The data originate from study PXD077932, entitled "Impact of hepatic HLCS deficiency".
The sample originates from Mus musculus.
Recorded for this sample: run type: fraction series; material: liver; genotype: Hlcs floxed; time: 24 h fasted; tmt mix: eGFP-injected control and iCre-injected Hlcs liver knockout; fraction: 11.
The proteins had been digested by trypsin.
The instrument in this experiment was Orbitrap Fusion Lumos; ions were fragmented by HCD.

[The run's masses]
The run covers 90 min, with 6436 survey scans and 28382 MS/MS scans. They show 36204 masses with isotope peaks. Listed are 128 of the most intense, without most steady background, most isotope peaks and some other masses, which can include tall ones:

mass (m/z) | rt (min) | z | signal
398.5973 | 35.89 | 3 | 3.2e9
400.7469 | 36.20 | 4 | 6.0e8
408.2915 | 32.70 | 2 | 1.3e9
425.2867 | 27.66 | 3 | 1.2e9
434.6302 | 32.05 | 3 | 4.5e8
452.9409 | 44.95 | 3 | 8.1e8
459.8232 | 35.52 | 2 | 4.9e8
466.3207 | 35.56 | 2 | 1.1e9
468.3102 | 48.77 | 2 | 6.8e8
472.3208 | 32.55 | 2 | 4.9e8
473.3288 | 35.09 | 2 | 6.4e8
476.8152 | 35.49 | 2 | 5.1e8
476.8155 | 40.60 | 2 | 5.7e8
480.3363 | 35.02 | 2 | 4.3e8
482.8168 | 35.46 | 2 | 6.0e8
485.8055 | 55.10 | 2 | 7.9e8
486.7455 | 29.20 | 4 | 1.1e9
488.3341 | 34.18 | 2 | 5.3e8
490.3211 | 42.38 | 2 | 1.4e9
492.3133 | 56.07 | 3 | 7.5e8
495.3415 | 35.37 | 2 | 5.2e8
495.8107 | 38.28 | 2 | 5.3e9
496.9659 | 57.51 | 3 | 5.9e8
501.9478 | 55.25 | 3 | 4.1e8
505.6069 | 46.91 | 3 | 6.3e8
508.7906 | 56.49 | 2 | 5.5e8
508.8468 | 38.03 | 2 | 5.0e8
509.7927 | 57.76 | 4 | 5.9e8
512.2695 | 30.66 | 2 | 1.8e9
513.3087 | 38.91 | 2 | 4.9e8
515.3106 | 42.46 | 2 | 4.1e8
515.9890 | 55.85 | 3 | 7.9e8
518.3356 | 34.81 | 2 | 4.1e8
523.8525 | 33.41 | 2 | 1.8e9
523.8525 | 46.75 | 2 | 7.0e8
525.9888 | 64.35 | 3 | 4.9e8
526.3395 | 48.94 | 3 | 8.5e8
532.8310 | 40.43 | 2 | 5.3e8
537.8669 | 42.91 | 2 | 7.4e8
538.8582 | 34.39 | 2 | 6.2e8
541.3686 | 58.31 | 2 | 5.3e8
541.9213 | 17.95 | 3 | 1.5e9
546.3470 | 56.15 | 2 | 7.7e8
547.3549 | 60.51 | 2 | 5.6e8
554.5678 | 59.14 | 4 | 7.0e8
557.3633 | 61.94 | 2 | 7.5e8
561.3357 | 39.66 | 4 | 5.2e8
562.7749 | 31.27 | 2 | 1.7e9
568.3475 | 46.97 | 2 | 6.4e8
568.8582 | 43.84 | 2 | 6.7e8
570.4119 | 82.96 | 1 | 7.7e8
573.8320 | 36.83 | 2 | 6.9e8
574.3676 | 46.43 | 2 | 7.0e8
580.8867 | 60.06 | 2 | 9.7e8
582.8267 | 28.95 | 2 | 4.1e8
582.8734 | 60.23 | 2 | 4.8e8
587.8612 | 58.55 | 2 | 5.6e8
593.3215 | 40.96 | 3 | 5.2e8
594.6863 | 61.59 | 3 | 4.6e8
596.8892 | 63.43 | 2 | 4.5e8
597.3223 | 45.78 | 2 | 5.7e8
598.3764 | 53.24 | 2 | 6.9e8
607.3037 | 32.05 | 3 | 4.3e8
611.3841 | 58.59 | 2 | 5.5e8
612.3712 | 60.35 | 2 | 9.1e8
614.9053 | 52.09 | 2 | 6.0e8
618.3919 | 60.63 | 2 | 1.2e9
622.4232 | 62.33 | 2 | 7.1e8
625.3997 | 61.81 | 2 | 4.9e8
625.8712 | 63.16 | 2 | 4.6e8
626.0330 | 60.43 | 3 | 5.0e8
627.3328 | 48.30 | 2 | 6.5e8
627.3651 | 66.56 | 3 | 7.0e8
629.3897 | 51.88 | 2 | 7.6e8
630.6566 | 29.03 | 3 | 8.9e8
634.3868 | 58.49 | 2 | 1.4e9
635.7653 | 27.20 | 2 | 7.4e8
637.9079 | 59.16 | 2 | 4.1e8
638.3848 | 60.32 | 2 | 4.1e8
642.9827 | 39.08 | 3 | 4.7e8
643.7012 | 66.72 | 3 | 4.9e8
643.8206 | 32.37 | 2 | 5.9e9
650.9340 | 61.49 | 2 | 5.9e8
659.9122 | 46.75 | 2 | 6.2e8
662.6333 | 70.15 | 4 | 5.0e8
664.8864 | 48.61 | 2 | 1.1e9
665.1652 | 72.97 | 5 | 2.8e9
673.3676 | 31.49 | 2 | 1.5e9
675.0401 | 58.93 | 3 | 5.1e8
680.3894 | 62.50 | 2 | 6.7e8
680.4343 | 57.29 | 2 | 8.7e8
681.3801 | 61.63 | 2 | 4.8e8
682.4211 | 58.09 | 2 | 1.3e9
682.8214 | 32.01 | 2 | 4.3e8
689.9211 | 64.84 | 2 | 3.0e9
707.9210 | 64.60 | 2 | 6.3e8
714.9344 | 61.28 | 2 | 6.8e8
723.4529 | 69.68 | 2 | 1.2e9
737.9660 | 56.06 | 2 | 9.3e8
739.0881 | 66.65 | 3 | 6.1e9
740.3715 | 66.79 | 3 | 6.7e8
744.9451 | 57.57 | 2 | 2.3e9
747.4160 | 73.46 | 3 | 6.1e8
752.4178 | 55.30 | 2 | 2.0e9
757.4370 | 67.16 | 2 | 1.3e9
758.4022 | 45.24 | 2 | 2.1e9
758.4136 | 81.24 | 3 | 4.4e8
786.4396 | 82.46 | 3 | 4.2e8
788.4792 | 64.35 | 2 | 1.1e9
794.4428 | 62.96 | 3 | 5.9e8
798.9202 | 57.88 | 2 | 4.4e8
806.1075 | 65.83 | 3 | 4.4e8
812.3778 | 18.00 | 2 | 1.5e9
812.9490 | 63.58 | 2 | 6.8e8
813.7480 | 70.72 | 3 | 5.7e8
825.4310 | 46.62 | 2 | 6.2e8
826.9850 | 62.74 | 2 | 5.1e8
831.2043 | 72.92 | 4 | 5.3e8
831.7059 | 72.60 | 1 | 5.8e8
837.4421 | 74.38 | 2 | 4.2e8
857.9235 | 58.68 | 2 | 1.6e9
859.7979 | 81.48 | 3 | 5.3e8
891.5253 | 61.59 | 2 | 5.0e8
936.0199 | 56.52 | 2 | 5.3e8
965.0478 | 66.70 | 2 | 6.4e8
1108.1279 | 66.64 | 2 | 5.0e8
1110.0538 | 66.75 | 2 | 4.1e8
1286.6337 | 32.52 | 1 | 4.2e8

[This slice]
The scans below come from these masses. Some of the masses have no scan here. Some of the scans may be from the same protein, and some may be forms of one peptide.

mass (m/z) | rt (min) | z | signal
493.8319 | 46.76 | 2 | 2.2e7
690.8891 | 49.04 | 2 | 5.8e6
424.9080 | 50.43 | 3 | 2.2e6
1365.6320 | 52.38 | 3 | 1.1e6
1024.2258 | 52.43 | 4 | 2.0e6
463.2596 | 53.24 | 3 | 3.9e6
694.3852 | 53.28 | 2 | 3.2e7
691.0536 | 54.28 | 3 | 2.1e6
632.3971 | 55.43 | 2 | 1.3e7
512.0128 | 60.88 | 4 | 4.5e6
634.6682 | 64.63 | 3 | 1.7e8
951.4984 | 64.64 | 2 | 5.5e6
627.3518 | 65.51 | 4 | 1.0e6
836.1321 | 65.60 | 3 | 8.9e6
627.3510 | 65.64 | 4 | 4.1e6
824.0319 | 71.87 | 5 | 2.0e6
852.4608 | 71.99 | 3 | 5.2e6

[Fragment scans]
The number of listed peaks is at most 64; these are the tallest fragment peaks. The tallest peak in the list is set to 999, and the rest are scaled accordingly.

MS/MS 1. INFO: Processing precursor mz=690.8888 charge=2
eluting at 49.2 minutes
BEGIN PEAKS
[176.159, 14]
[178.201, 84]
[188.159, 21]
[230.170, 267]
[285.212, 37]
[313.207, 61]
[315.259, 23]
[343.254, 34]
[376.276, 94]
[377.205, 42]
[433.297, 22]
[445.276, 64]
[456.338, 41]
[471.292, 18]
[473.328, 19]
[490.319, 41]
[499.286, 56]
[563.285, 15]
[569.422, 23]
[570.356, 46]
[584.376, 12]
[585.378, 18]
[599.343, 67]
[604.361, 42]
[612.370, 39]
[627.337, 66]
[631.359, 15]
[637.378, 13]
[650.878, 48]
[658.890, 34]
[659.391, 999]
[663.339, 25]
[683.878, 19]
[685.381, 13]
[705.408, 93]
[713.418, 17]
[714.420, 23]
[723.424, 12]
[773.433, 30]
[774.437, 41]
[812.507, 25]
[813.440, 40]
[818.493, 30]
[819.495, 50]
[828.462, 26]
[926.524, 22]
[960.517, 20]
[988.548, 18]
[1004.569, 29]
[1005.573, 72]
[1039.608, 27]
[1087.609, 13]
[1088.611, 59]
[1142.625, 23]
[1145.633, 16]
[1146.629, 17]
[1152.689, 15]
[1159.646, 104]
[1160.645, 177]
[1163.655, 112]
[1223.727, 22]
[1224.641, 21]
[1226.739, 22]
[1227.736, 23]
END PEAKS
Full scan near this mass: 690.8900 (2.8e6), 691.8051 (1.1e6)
Annotated peaks: y1 376.28 | y2 433.30 | y3 490.32 | y4 604.36 | y5 705.41 | y6 818.49 | y7 1004.57 | b1 377.21 | b2 563.29 | b2-CH4SO 499.29 | b3-CH4SO 612.37 | b4-CH4SO 713.42 | p-CH4SO++ 658.89 | cleaved tag 230.17
Best match: [+229.1629]-M[+15.9949]WITNGGK[+229.1629]
Probability: 90%
Source protein: Medium-chain specific acyl-CoA dehydrogenase, mitochondrial (Acadm, P45952)

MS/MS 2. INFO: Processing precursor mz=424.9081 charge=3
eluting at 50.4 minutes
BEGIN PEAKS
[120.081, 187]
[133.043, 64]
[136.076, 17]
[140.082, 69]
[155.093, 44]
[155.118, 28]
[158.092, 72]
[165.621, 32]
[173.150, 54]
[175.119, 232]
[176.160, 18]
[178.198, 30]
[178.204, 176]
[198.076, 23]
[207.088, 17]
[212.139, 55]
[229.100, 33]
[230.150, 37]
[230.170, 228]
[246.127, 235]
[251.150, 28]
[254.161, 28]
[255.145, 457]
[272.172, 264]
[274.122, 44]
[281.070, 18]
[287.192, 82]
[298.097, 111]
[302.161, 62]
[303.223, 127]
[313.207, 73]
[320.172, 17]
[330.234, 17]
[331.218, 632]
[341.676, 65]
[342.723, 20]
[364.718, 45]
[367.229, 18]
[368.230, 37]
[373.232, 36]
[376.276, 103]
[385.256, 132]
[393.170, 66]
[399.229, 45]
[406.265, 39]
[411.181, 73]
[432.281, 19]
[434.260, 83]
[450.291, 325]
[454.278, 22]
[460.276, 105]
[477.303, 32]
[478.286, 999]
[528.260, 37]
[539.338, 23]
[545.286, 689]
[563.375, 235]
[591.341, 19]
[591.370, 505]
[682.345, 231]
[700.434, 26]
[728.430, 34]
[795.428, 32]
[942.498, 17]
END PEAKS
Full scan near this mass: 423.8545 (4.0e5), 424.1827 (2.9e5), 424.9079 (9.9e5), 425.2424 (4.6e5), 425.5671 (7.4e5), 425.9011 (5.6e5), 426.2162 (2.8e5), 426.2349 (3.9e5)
Annotated peaks: y1 175.12 | y2 272.17 | y3 385.26 | y4 545.29 | y5 682.35 | y5++ 341.68 | y6 795.43 | y7 942.50 | b1 331.22 | b2 478.29 | b3 591.37 | b4 728.43 | b4++ 364.72 | y1-NH3 158.09 | y2-H2O 254.16 | y2-NH3 255.15 | y3-NH3 368.23 | y4-NH3 528.26 | b2-H2O 460.28 | a1 303.22 | a2 450.29 | a3 563.38 | a4 700.43 | internal-C[+57.0215]L-CO 246.13 | internal-LH 251.15 | internal-C[+57.0215]L 274.12 | internal-HC[+57.0215] 298.10 | internal-LHC[+57.0215] 411.18 | imm. F 120.08 | imm. C(cam) 133.04 | cleaved tag 230.17
Best match: [+229.1629]-TFLHC[+57.0215]LPR
Probability: 99%
Source protein: Ornithine transcarbamylase, mitochondrial (Otc, P11725)

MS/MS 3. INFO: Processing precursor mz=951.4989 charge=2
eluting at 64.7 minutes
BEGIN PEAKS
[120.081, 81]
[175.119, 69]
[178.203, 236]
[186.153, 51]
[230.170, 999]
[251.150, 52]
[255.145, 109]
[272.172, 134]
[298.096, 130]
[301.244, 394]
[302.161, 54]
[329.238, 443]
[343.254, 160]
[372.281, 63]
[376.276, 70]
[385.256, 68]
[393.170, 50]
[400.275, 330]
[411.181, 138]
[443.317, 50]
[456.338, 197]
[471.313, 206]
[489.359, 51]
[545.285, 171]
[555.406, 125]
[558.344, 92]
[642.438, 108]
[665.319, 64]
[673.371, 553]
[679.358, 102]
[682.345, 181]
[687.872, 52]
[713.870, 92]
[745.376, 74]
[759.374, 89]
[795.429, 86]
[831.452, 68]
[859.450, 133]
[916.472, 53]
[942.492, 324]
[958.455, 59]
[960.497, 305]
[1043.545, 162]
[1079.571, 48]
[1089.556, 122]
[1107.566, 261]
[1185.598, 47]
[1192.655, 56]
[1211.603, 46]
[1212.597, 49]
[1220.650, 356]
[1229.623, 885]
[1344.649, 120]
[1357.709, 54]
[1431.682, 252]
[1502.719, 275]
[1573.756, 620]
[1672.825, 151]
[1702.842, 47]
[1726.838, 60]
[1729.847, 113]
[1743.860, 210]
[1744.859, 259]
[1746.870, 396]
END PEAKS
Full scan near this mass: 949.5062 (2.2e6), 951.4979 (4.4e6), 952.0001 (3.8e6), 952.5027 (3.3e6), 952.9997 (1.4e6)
Compared with scan 2, this peptide measures about 629.28 Da heavier. Shared peaks include that scan's y1, y2, y3, y4, y5, y6 and y7. Shifted by that mass, divided by the ion's charge: scan 2's b1 to 960.50 (b7 here), b2 to 1107.57 (b8 here), b3 to 1220.65 (b9 here), b4 to 1357.71 (b10 here), b4++ to 679.36 (b10++ here).
Annotated peaks: y1 175.12 | y2 272.17 | y3 385.26 | y4 545.29 | y5 682.35 | y6 795.43 | y7 942.49 | y8 1043.55 | y9 1229.62 | y10 1344.65 | y11 1431.68 | y12 1502.72 | y13 1573.76 | b1 329.24 | b2 400.28 | b3 471.31 | b4 558.34 | b5 673.37 | b6 859.45 | b7 960.50 | b8 1107.57 | b9 1220.65 | b10 1357.71 | b10++ 679.36 | b11++ 759.37 | y2-NH3 255.15 | y5-NH3 665.32 | y9-H2O 1211.60 | y9-NH3 1212.60 | b8-H2O 1089.56 | a1 301.24 | a2 372.28 | a3 443.32 | a6 831.45 | a8 1079.57 | a9 1192.66 | internal-LH 251.15 | internal-HC[+57.0215] 298.10 | internal-LHC[+57.0215] 411.18 | imm. F 120.08 | cleaved tag 230.17
Best match: [+229.1629]-VAASDWTFLHC[+57.0215]LPR
Probability: 99%
Source protein: Ornithine transcarbamylase, mitochondrial (Otc, P11725)

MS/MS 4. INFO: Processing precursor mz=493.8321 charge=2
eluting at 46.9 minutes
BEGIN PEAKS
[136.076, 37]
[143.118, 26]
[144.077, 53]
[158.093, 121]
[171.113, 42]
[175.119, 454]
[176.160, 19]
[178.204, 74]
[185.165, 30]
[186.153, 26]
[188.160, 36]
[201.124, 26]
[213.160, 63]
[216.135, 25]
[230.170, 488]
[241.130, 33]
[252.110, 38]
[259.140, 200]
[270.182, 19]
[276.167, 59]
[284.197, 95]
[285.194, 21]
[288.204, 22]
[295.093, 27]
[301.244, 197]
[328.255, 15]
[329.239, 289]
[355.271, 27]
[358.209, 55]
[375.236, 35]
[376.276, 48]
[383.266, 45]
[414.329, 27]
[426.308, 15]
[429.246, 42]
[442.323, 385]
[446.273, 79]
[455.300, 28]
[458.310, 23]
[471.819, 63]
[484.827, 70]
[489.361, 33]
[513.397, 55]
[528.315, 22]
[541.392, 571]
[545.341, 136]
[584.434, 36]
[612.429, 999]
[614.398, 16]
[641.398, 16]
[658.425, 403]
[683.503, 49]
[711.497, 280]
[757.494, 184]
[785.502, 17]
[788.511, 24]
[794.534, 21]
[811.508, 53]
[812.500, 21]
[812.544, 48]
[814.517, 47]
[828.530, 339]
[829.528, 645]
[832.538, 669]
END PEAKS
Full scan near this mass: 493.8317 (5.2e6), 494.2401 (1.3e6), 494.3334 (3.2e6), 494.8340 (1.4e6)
Annotated peaks: y1 175.12 | y2 276.17 | y3 375.24 | y4 446.27 | y5 545.34 | y6 658.43 | b1 329.24 | b2 442.32 | b3 541.39 | b4 612.43 | b5 711.50 | b6 812.54 | y1-NH3 158.09 | y2-NH3 259.14 | y3-NH3 358.21 | y4-NH3 429.25 | y5-NH3 528.32 | y6-NH3 641.40 | b6-H2O 794.53 | a1 301.24 | a2 414.33 | a3 513.40 | a4 584.43 | a5 683.50 | p-H2O++ 484.83 | internal-VA-CO 143.12 | internal-VA 171.11 | internal-LV-CO 185.17 | internal-VT 201.12 | internal-LV 213.16 | internal-VAV 270.18 | internal-LVA 284.20 | internal-LVAV 383.27 | cleaved tag 230.17
Best match: [+229.1629]-VLVAVTR
Probability: 99%
Source protein: UDP-glucuronosyltransferase 3A2 (Ugt3a2, Q8JZZ0) (or a close relative)

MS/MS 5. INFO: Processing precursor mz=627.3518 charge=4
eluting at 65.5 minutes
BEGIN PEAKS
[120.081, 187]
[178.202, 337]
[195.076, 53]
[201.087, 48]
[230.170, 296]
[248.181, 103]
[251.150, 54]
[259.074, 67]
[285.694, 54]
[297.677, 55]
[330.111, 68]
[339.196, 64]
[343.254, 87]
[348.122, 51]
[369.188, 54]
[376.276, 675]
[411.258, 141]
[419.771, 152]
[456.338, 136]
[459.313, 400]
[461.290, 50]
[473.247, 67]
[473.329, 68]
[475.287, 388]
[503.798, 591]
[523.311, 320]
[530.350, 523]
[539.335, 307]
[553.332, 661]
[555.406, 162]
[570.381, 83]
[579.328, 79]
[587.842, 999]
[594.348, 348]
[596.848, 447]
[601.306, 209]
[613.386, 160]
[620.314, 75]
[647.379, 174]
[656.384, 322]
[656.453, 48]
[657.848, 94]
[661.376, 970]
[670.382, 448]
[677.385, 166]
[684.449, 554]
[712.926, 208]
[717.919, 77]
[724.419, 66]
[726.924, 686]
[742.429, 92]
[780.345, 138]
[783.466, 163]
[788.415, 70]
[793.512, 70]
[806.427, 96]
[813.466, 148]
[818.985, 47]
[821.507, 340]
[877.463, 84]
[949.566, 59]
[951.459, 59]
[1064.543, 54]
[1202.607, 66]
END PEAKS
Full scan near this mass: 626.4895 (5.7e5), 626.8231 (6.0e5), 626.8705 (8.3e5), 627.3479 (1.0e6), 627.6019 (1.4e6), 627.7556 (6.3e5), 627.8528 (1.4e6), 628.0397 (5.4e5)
Annotated peaks: y1 376.28 | y2 523.31 | y3 594.35 | y3++ 297.68 | y9++ 657.85 | b1 343.25 | b2 456.34 | b3 555.41 | b4 684.45 | b5 821.51 | b5++ 411.26 | b6 949.57 | b6++ 475.29 | b7++ 503.80 | b8++ 553.33 | b9++ 596.85 | b10++ 670.38 | b11++ 726.92 | b12++ 783.47 | b13++ 818.99 | y2-CH4SO 459.31 | y3-CH4SO 530.35 | y4-CH4SO 677.39 | y5-CH4SO 806.43 | y6-CH4SO 877.46 | b9-H2O++ 587.84 | b10-H2O++ 661.38 | b11-H2O++ 717.92 | a4 656.45 | a5 793.51 | internal-AE 201.09 | internal-AEM[+15.9949]-H2O 330.11 | internal-AEM[+15.9949] 348.12 | imm. F 120.08 | cleaved tag 230.17
Best match: [+229.1629]-LLVEHQGVSFLLAEM[+15.9949]AM[+15.9949]K[+229.1629]
Probability: 99%
Source protein: Medium-chain specific acyl-CoA dehydrogenase, mitochondrial (Acadm, P45952)

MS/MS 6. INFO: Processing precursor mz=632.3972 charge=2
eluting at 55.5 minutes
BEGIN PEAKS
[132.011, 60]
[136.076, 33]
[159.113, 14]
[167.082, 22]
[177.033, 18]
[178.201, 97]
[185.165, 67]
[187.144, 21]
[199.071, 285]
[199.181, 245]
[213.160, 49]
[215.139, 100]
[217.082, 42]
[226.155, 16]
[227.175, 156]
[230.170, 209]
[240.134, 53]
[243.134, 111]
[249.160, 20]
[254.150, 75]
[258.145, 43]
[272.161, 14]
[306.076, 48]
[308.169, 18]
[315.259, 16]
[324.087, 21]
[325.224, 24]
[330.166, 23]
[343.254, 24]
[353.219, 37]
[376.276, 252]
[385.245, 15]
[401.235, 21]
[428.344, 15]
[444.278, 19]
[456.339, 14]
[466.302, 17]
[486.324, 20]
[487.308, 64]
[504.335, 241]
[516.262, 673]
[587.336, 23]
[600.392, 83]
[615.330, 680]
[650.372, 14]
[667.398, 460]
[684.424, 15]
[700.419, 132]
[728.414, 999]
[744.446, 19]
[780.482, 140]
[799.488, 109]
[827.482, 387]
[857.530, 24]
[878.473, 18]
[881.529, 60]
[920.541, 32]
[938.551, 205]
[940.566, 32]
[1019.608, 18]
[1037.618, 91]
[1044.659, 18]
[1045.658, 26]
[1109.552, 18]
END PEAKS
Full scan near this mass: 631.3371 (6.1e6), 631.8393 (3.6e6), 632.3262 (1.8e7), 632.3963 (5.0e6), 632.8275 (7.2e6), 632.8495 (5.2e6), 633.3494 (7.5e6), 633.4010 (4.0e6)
Annotated peaks: y1 376.28 | y2 504.34 | y3 667.40 | y4 780.48 | y5 881.53 | y6 938.55 | y7 1037.62 | b2 227.18 | y2-H2O 486.32 | y2-NH3 487.31 | y3-NH3 650.37 | y6-H2O 920.54 | y7-H2O 1019.61 | b5-H2O 466.30 | a2 199.18 | internal-VGT-H2O 240.13 | internal-GTL-H2O 254.15 | internal-VGT 258.15 | internal-GTL 272.16 | imm. Y 136.08 | cleaved tag 230.17
Best match: LLVGTLYQK[+229.1629]
Probability: 99%
Source protein: Serum paraoxonase/arylesterase 2 (Pon2, Q62086)

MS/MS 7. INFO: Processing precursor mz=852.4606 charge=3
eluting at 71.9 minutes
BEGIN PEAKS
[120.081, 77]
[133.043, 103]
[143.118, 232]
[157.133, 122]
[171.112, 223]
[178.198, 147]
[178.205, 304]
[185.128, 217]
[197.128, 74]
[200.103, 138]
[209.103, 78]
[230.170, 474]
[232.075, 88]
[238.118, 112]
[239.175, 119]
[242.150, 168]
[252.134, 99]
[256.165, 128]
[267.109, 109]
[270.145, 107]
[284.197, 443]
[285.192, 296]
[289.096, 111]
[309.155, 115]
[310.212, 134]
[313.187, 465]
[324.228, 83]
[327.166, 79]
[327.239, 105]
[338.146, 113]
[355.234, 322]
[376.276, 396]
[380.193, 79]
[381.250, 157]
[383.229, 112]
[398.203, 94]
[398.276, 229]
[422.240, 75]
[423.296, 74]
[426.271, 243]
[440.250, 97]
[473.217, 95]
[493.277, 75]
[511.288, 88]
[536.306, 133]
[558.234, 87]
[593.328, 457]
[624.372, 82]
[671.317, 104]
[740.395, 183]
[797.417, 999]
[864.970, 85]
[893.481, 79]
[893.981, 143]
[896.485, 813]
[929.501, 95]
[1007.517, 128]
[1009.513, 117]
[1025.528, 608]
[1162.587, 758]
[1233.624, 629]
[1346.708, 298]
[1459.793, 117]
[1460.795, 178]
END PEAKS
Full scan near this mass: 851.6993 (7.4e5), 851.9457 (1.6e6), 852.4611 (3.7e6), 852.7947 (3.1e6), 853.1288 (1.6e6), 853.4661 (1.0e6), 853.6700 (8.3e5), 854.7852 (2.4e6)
Annotated peaks: y1 376.28 | y2 536.31 | y3 593.33 | y4 740.40 | y5 797.42 | y6 896.49 | y8 1162.59 | y9 1233.62 | y10 1346.71 | y11 1459.79 | y14++ 864.97 | y15++ 893.48 | b2 171.11 | b3 284.20 | b4 355.23 | b5 426.27 | a2 143.12 | a4 327.24 | a5 398.28 | internal-IA-CO 157.13 | internal-IA 185.13 | internal-AH 209.10 | internal-C[+57.0215]A 232.08 | internal-PTA-H2O 252.13 | internal-IAA 256.17 | internal-HE 267.11 | internal-PTA 270.15 | internal-C[+57.0215]AG 289.10 | internal-AGPT 327.17 | internal-AHE 338.15 | internal-PTAL 383.23 | imm. F 120.08 | imm. C(cam) 133.04 | cleaved tag 230.17 | y15++ 13C 893.98 | y11 13C 1460.80
Best match: GLIAAIC[+57.0215]AGPTALLAHEVGFGC[+57.0215]K[+229.1629]
Probability: 99%
Source protein: Parkinson disease protein 7 homolog (Park7, Q99LX0)

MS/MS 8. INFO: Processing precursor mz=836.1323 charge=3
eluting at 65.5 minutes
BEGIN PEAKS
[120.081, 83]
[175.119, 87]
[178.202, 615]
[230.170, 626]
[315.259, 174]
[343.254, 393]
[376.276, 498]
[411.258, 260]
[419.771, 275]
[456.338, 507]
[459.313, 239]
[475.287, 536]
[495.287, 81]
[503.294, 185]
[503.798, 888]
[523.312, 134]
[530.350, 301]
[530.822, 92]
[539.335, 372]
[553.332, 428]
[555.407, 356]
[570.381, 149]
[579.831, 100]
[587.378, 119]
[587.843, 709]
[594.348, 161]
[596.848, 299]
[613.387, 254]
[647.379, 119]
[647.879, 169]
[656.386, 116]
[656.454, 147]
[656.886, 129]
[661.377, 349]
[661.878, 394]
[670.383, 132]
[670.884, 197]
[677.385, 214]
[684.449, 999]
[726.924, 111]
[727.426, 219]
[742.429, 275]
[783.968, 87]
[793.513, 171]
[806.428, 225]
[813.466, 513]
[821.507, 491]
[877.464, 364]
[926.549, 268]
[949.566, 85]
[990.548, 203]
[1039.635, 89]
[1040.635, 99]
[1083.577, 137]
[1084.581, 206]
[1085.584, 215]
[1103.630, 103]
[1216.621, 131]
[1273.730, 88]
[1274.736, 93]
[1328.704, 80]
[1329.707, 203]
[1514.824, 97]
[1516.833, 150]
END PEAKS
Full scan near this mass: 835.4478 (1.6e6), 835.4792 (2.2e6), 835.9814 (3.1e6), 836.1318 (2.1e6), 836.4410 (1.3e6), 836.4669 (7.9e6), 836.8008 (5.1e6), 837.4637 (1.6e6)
Same neutral mass as scan 5, at another charge and at about the same time. Recurring here: that scan's b7++, b8++, b9++, b10++, b11++, y1, y2 and y3.
Annotated peaks: y1 376.28 | y2 523.31 | y3 594.35 | b1 343.25 | b2 456.34 | b3 555.41 | b4 684.45 | b5 821.51 | b5++ 411.26 | b6 949.57 | b6++ 475.29 | b7++ 503.80 | b8++ 553.33 | b9++ 596.85 | b10++ 670.38 | b11++ 726.92 | y2-CH4SO 459.31 | y3-CH4SO 530.35 | y4-CH4SO 677.39 | y5-CH4SO 806.43 | y6-CH4SO 877.46 | y7-CH4SO 990.55 | y8-CH4SO 1103.63 | b7-NH3++ 495.29 | b9-H2O++ 587.84 | b10-H2O++ 661.38 | a1 315.26 | a4 656.45 | a5 793.51 | imm. F 120.08 | cleaved tag 230.17 | b10-H2O++ 13C 661.88 | b10++ 13C 670.88
Best match: [+229.1629]-LLVEHQGVSFLLAEM[+15.9949]AM[+15.9949]K[+229.1629]
Probability: 99%
Source protein: Medium-chain specific acyl-CoA dehydrogenase, mitochondrial (Acadm, P45952)

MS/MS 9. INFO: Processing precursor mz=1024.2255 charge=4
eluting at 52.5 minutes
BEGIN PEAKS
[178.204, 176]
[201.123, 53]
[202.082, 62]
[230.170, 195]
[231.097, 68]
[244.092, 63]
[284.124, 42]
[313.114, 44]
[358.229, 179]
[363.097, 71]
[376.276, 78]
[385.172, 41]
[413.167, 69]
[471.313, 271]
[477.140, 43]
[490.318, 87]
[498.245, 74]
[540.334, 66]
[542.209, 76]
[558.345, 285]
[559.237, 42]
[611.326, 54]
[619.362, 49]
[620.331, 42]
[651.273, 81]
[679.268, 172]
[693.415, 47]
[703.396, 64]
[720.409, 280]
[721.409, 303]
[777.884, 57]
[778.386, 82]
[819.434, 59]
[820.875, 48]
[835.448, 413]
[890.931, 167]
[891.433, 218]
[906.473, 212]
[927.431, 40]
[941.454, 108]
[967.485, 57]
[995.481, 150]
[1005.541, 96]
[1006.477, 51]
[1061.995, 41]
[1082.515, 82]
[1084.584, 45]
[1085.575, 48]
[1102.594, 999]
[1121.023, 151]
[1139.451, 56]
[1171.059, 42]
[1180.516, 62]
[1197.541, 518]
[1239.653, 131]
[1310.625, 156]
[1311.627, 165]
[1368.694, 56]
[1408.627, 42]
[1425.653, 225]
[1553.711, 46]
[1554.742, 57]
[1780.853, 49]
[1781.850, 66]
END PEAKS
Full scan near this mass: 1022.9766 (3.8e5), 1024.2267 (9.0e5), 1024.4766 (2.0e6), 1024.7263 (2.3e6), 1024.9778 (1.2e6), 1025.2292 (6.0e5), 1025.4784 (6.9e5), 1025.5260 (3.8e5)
Annotated peaks: y1 376.28 | y2 490.32 | y3 619.36 | y4 720.41 | y6 906.47 | y7 1005.54 | y8 1102.59 | y9 1239.65 | y9++ 620.33 | y10 1368.69 | y12++ 777.88 | y14 1780.85 | y14++ 890.93 | y15++ 941.45 | y18++ 1121.02 | b1 358.23 | b2 471.31 | b3 558.35 | b4 721.41 | b5 835.45 | b6 995.48 | b7 1082.52 | b8 1197.54 | b9 1310.63 | b10 1425.65 | b11 1553.71 | y8-H2O 1084.58 | y8-NH3 1085.58 | y9-H2O++ 611.33 | b3-H2O 540.33 | b4-H2O 703.40 | b8-NH3 1180.52 | b10-NH3 1408.63 | a4 693.42 | a6 967.49 | internal-IS 201.12 | internal-SN 202.08 | internal-TE 231.10 | internal-DQ 244.09 | internal-PEG 284.12 | internal-C[+57.0215]SD 363.10 | internal-TPEG 385.17 | internal-PEGE 413.17 | internal-NC[+57.0215]SD 477.14 | internal-PEGEE 542.21 | internal-PEGEEH 679.27 | cleaved tag 230.17 | y12++ 13C 778.39 | y14++ 13C 891.43 | b9 13C 1311.63 | y14 13C 1781.85
Best match: [+229.1629]-QISYNC[+57.0215]SDLDQSNVTEETPEGEEHPVADTENK[+229.1629]
Probability: 99%
Source protein: SERPINE1 mRNA-binding protein 1 (Serbp1, Q9CY58)

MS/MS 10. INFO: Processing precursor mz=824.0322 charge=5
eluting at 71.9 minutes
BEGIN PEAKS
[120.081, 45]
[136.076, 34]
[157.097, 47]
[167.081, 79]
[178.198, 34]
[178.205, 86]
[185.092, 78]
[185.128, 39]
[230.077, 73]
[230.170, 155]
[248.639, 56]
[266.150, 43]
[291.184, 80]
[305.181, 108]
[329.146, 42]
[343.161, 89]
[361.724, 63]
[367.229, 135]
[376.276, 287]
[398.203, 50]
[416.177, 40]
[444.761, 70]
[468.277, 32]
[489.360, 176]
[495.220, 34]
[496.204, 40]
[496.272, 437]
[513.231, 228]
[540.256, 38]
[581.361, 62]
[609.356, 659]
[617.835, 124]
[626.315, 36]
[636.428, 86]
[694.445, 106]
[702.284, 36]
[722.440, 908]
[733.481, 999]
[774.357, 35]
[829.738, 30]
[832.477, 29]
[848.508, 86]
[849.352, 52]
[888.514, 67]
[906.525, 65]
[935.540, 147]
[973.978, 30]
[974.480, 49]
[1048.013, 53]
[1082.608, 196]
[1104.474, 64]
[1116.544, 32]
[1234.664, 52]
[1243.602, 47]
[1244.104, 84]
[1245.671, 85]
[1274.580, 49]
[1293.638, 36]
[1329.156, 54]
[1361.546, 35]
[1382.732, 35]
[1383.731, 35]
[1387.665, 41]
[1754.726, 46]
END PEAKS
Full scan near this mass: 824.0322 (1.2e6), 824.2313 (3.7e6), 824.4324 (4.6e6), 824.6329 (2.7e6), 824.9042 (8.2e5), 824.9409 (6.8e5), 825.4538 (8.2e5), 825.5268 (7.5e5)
Annotated peaks: y1 376.28 | y2 489.36 | y3 636.43 | y4 733.48 | y5 848.51 | y6 935.54 | y6++ 468.28 | y7 1082.61 | y8 1245.67 | y9 1382.73 | y14++ 973.98 | y19++ 1243.60 | b1 367.23 | b2 496.27 | b2++ 248.64 | b3 609.36 | b3++ 305.18 | b4 722.44 | b4++ 361.72 | b6 906.53 | b9 1234.66 | b9++ 617.84 | b6-H2O 888.51 | b6-H2O++ 444.76 | a3 581.36 | a4 694.45 | internal-VG 157.10 | internal-PS-H2O 167.08 | internal-PS 185.09 | internal-IA 185.13 | internal-ND 230.08 | internal-VND 329.15 | internal-NDI 343.16 | internal-PSVN 398.20 | internal-SVND 416.18 | internal-PSVND 513.23 | internal-PSVNDI 626.32 | imm. F 120.08 | imm. Y 136.08 | cleaved tag 230.17 | y14++ 13C 974.48 | y19++ 13C 1244.10 | y9 13C 1383.73
Best match: [+229.1629]-HELLPSVNDIIAVGPTHFYATNDHYFSDPFLK[+229.1629]
Probability: 99%
Source protein: Serum paraoxonase/arylesterase 2 (Pon2, Q62086)

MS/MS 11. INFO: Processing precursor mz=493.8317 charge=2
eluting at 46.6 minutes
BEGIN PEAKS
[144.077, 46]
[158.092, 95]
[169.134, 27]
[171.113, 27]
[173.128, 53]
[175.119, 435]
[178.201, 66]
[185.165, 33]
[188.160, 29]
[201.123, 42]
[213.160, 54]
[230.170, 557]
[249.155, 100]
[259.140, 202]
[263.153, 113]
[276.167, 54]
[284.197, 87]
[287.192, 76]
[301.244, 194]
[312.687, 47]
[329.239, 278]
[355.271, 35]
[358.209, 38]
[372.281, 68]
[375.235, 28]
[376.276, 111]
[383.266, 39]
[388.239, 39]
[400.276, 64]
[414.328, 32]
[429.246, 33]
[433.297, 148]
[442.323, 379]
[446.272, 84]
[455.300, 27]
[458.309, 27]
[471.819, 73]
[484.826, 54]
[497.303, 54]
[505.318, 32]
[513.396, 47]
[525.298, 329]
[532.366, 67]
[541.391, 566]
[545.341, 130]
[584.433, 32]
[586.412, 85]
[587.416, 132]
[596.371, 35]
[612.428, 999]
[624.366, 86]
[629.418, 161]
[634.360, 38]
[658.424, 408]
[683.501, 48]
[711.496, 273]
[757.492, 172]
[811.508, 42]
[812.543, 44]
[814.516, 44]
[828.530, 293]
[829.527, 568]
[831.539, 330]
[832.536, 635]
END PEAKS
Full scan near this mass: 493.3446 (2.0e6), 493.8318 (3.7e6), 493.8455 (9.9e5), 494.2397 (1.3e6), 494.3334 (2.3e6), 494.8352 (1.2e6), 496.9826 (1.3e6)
Same precursor as scan 4 and at about the same time. The peaks in common include scan 4's b5, b6, y1, y2, y3, y4, y5 and y6.
Annotated peaks: y1 175.12 | y2 276.17 | y3 375.24 | y4 446.27 | y5 545.34 | y6 658.42 | b1 329.24 | b2 442.32 | b3 541.39 | b4 612.43 | b5 711.50 | b6 812.54 | y1-NH3 158.09 | y2-NH3 259.14 | y3-NH3 358.21 | y4-NH3 429.25 | a1 301.24 | a2 414.33 | a3 513.40 | a4 584.43 | a5 683.50 | p-H2O++ 484.83 | internal-VA 171.11 | internal-VT-CO 173.13 | internal-LV-CO 185.17 | internal-VT 201.12 | internal-LV 213.16 | internal-LVA 284.20 | internal-LVAV 383.27 | cleaved tag 230.17
Best match: [+229.1629]-VLVAVTR
Probability: 99%
Source protein: UDP-glucuronosyltransferase 3A2 (Ugt3a2, Q8JZZ0) (or a close relative)
Probably mixed in: [+229.1629]-GTHVIIPVGK[+229.1629], 3+, precursor 493.65. Ions: y1 376.28 | b2 388.24 | y2 433.30 | b3 525.30 | y3 532.37 | b4 624.37 | y4 629.42

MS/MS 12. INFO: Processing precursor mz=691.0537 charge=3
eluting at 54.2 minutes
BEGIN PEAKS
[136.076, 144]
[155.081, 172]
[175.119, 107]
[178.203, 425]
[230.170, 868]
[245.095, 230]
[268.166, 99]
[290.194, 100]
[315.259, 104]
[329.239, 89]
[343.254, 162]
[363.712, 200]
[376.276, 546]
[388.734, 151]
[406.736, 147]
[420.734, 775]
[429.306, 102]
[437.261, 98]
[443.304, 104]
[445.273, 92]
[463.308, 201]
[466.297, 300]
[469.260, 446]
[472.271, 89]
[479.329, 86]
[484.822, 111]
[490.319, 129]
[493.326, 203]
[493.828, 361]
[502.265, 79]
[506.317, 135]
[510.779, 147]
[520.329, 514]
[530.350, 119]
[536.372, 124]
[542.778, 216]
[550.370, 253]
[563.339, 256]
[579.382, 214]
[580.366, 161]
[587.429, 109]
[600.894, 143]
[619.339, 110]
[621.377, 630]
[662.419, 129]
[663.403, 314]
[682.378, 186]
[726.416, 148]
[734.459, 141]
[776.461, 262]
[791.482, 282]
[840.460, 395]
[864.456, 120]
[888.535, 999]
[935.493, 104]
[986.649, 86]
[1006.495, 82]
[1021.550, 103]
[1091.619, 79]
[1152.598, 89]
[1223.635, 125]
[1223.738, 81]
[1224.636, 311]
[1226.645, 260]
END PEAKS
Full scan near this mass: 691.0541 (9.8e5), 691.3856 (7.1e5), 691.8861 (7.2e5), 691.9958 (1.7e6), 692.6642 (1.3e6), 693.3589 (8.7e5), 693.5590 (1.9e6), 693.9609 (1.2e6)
Annotated peaks: y1 376.28 | y2 463.31 | y3 520.33 | y4 621.38 | y5 734.46 | y6 791.48 | y7 888.54 | b1 329.24 | b2 466.30 | b3 579.38 | b3++ 290.19 | b4 726.42 | b4++ 363.71 | b5 840.46 | b5++ 420.73 | b6++ 469.26 | b7++ 542.78 | b4-CH4SO 662.42 | b5-CH4SO 776.46 | internal-PG 155.08 | internal-PM[+15.9949] 245.10 | internal-PGL 268.17 | cleaved tag 230.17
Best match: [+229.1629]-VHLM[+15.9949]NPM[+15.9949]VPGLTGSK[+229.1629]
Probability: 99%
Source protein: Tyrosine--tRNA ligase, cytoplasmic (Yars1, Q91WQ3)

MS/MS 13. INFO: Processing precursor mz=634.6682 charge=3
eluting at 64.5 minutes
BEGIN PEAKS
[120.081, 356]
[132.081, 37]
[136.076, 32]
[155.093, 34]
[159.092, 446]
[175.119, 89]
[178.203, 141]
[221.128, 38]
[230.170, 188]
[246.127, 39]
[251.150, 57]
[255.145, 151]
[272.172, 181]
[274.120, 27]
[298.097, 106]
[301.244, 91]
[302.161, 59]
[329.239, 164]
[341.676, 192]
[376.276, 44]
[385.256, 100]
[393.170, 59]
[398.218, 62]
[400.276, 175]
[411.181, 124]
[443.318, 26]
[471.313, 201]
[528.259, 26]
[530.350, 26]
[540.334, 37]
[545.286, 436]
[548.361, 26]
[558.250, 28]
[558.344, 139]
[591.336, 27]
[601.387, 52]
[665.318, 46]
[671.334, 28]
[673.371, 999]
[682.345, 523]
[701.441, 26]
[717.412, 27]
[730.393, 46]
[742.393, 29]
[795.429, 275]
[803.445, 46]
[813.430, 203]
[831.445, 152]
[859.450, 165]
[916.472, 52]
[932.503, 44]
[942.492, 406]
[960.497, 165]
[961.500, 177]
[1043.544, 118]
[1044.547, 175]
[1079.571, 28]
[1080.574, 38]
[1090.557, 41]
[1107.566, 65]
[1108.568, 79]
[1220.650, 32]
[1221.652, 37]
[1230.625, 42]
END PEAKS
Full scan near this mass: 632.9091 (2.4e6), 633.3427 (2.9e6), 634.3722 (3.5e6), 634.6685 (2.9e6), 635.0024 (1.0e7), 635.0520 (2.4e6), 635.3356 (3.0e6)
The same neutral mass as scan 3, at another charge and at about the same time. Recurring here: that scan's y1, y2, y3, y4, y5, y6, y7 and y8.
Annotated peaks: y1 175.12 | y2 272.17 | y3 385.26 | y4 545.29 | y5 682.35 | y5++ 341.68 | y6 795.43 | y6++ 398.22 | y7 942.49 | y8 1043.54 | b1 329.24 | b2 400.28 | b3 471.31 | b4 558.34 | b5 673.37 | b6 859.45 | b7 960.50 | b8 1107.57 | b9 1220.65 | y2-NH3 255.15 | y4-NH3 528.26 | y5-NH3 665.32 | b4-H2O 540.33 | a1 301.24 | a3 443.32 | a4 530.35 | a7 932.50 | a8 1079.57 | internal-C[+57.0215]L-CO 246.13 | internal-LH 251.15 | internal-C[+57.0215]L 274.12 | internal-HC[+57.0215] 298.10 | internal-LHC[+57.0215] 411.18 | internal-FLHC[+57.0215] 558.25 | imm. F 120.08 | imm. W 159.09 | cleaved tag 230.17 | b7 13C 961.50 | a8 13C 1080.57 | b8 13C 1108.57 | b9 13C 1221.65
Best match: [+229.1629]-VAASDWTFLHC[+57.0215]LPR
Probability: 99%
Source protein: Ornithine transcarbamylase, mitochondrial (Otc, P11725)

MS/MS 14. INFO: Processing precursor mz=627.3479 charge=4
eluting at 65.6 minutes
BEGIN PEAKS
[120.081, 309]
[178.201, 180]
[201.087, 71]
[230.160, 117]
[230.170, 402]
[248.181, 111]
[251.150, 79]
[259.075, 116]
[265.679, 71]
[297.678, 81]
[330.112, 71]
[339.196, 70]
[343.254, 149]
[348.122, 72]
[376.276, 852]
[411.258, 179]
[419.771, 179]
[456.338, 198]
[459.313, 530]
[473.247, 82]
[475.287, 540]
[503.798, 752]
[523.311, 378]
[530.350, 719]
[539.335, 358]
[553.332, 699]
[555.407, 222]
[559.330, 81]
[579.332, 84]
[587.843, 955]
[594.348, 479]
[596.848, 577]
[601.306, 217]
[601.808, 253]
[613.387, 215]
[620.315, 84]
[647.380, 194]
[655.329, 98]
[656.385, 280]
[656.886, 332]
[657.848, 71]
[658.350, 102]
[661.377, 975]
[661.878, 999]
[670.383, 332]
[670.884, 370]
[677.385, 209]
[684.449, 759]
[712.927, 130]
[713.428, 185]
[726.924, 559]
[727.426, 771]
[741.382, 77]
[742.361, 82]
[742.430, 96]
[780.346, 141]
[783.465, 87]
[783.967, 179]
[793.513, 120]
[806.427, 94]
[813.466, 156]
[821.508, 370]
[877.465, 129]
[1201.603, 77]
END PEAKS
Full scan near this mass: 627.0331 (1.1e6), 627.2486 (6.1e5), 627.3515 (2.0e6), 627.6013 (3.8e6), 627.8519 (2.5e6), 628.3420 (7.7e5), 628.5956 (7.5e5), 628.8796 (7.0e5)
The same neutral mass as scan 8, at another charge and at about the same time. The peaks in common include scan 8's b7++, b8++, b9++, b10++, b11++, y1, y2 and y3.
Annotated peaks: y1 376.28 | y2 523.31 | y3 594.35 | y3++ 297.68 | y4 741.38 | y9++ 657.85 | b1 343.25 | b2 456.34 | b3 555.41 | b4 684.45 | b5 821.51 | b5++ 411.26 | b6++ 475.29 | b7++ 503.80 | b8++ 553.33 | b9++ 596.85 | b10++ 670.38 | b11++ 726.92 | b12++ 783.47 | y2-CH4SO 459.31 | y3-CH4SO 530.35 | y3-CH4SO++ 265.68 | y4-CH4SO 677.39 | y5-CH4SO 806.43 | y6-CH4SO 877.47 | b9-H2O++ 587.84 | b10-H2O++ 661.38 | a5 793.51 | internal-AE 201.09 | internal-AEM[+15.9949]-H2O 330.11 | internal-AEM[+15.9949] 348.12 | imm. F 120.08 | cleaved tag 230.17 | y9++ 13C 658.35 | b10-H2O++ 13C 661.88 | b10++ 13C 670.88 | b11++ 13C 727.43
Best match: [+229.1629]-LLVEHQGVSFLLAEM[+15.9949]AM[+15.9949]K[+229.1629]
Probability: 99%
Source protein: Medium-chain specific acyl-CoA dehydrogenase, mitochondrial (Acadm, P45952)

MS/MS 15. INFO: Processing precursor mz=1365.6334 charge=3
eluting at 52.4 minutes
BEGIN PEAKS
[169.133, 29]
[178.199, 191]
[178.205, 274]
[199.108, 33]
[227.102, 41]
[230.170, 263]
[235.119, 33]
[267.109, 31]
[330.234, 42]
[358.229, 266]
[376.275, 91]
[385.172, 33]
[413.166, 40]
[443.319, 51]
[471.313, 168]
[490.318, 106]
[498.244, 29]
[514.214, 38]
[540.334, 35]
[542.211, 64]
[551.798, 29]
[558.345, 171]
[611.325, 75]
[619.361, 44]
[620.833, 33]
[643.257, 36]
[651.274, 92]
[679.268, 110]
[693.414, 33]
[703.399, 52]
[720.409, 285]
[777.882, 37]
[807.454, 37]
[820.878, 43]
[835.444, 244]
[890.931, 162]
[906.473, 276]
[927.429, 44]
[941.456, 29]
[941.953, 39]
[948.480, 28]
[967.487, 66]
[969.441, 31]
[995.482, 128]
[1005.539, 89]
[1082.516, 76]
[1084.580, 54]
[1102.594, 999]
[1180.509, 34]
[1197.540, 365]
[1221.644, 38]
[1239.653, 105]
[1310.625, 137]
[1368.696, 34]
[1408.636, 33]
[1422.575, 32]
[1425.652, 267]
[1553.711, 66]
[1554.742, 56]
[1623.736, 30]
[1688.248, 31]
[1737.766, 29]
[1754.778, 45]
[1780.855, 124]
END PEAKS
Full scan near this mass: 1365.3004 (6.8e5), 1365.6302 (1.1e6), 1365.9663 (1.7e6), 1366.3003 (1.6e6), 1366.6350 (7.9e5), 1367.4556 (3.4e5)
Annotated peaks: y1 376.28 | y2 490.32 | y3 619.36 | y4 720.41 | y6 906.47 | y7 1005.54 | y8 1102.59 | y8++ 551.80 | y9 1239.65 | y10 1368.70 | y12++ 777.88 | y14 1780.86 | y14++ 890.93 | y15++ 941.46 | b1 358.23 | b2 471.31 | b3 558.35 | b5 835.44 | b6 995.48 | b7 1082.52 | b8 1197.54 | b9 1310.63 | b10 1425.65 | b11 1553.71 | b13 1754.78 | y8-H2O 1084.58 | y9-H2O 1221.64 | y9-H2O++ 611.33 | b3-H2O 540.33 | b4-H2O 703.40 | b8-NH3 1180.51 | b10-NH3 1408.64 | b13-NH3 1737.77 | a1 330.23 | a2 443.32 | a5 807.45 | a6 967.49 | internal-TP 199.11 | internal-PE 227.10 | internal-HP 235.12 | internal-EH 267.11 | internal-TPEG 385.17 | internal-PEGE 413.17 | internal-PEGEE 542.21 | internal-PEGEEH 679.27 | cleaved tag 230.17 | y15++ 13C 941.95
Best match: [+229.1629]-QISYNC[+57.0215]SDLDQSNVTEETPEGEEHPVADTENK[+229.1629] isolated at M+1
Probability: 99%
Source protein: SERPINE1 mRNA-binding protein 1 (Serbp1, Q9CY58)

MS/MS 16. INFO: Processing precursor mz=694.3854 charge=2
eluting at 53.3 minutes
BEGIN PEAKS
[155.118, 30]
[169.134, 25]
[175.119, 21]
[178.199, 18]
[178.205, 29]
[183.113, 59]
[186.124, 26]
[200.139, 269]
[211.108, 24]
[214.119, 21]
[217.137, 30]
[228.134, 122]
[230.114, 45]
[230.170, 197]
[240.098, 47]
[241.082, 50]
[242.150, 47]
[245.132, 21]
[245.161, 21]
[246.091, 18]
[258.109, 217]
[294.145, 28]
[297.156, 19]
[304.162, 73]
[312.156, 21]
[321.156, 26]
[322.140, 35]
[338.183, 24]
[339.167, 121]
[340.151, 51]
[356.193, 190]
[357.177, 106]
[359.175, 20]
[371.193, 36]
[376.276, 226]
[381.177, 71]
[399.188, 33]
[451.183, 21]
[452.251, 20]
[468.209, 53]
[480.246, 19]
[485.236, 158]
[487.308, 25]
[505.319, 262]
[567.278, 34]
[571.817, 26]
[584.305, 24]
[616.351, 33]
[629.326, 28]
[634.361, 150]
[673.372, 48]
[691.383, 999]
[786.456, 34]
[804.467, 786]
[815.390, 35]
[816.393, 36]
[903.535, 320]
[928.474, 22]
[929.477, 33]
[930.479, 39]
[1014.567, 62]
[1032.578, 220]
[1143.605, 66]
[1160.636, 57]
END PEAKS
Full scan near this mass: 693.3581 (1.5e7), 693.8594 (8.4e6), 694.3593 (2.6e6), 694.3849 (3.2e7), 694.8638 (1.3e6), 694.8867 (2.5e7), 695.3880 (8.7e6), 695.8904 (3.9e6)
Annotated peaks: y1 376.28 | y2 505.32 | y3 634.36 | y4 691.38 | y5 804.47 | y6 903.54 | y7 1032.58 | y8 1160.64 | b2 228.13 | b3 356.19 | b4 485.24 | b5 584.31 | y2-H2O 487.31 | y3-H2O 616.35 | y4-H2O 673.37 | y5-H2O 786.46 | y7-H2O 1014.57 | y8-NH3 1143.61 | y8-H2O++ 571.82 | b2-NH3 211.11 | b3-H2O 338.18 | b3-NH3 339.17 | b4-NH3 468.21 | b5-NH3 567.28 | a2 200.14 | internal-QE-CO 230.11 | internal-QE-H2O 240.10 | internal-LQ 242.15 | internal-QE 258.11 | internal-QEV 357.18 | internal-LQE 371.19 | cleaved tag 230.17
Best match: NLQEVLGEEK[+229.1629]
Probability: 99%
Source protein: Tyrosine--tRNA ligase, cytoplasmic (Yars1, Q91WQ3)

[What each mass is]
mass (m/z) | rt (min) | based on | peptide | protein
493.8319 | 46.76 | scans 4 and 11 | [+229.1629]-VLVAVTR | Ugt3a2 (or a close relative)
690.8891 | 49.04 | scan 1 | [+229.1629]-M[+15.9949]WITNGGK[+229.1629] | Acadm
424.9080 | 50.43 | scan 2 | [+229.1629]-TFLHC[+57.0215]LPR | Otc
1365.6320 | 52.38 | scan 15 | [+229.1629]-QISYNC[+57.0215]SDLDQSNVTEETPEGEEHPVADTENK[+229.1629] isolated at M+1 | Serbp1
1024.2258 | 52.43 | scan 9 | [+229.1629]-QISYNC[+57.0215]SDLDQSNVTEETPEGEEHPVADTENK[+229.1629] | Serbp1
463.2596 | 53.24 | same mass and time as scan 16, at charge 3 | NLQEVLGEEK[+229.1629] | Yars1
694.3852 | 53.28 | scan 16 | NLQEVLGEEK[+229.1629] | Yars1
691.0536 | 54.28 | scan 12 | [+229.1629]-VHLM[+15.9949]NPM[+15.9949]VPGLTGSK[+229.1629] | Yars1
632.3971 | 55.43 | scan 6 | LLVGTLYQK[+229.1629] | Pon2
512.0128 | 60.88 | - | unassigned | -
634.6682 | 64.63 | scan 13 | [+229.1629]-VAASDWTFLHC[+57.0215]LPR | Otc
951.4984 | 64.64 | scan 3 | [+229.1629]-VAASDWTFLHC[+57.0215]LPR | Otc
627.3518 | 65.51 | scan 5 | [+229.1629]-LLVEHQGVSFLLAEM[+15.9949]AM[+15.9949]K[+229.1629] | Acadm
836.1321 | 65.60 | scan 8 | [+229.1629]-LLVEHQGVSFLLAEM[+15.9949]AM[+15.9949]K[+229.1629] | Acadm
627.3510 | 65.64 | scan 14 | [+229.1629]-LLVEHQGVSFLLAEM[+15.9949]AM[+15.9949]K[+229.1629] | Acadm
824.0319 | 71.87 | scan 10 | [+229.1629]-HELLPSVNDIIAVGPTHFYATNDHYFSDPFLK[+229.1629] | Pon2
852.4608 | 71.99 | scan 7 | GLIAAIC[+57.0215]AGPTALLAHEVGFGC[+57.0215]K[+229.1629] | Park7

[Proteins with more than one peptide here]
- Scans 1, 5, 8 and 14: 2 peptides of Medium-chain specific acyl-CoA dehydrogenase, mitochondrial (Acadm, P45952). These scans cover residues 190-197 and 312-329 of its 421 residues.
- Scans 2, 3 and 13: 2 peptides of Ornithine transcarbamylase, mitochondrial (Otc, P11725). These scans cover residues 293-306 of its 354 residues.
- Scans 6 and 10: 2 peptides of Serum paraoxonase/arylesterase 2 (Pon2, Q62086). These scans cover residues 160-191 and 340-348 of its 354 residues.
- Scans 12 and 16: 2 peptides of Tyrosine--tRNA ligase, cytoplasmic (Yars1, Q91WQ3). These scans cover residues 17-26 and 208-222 of its 528 residues.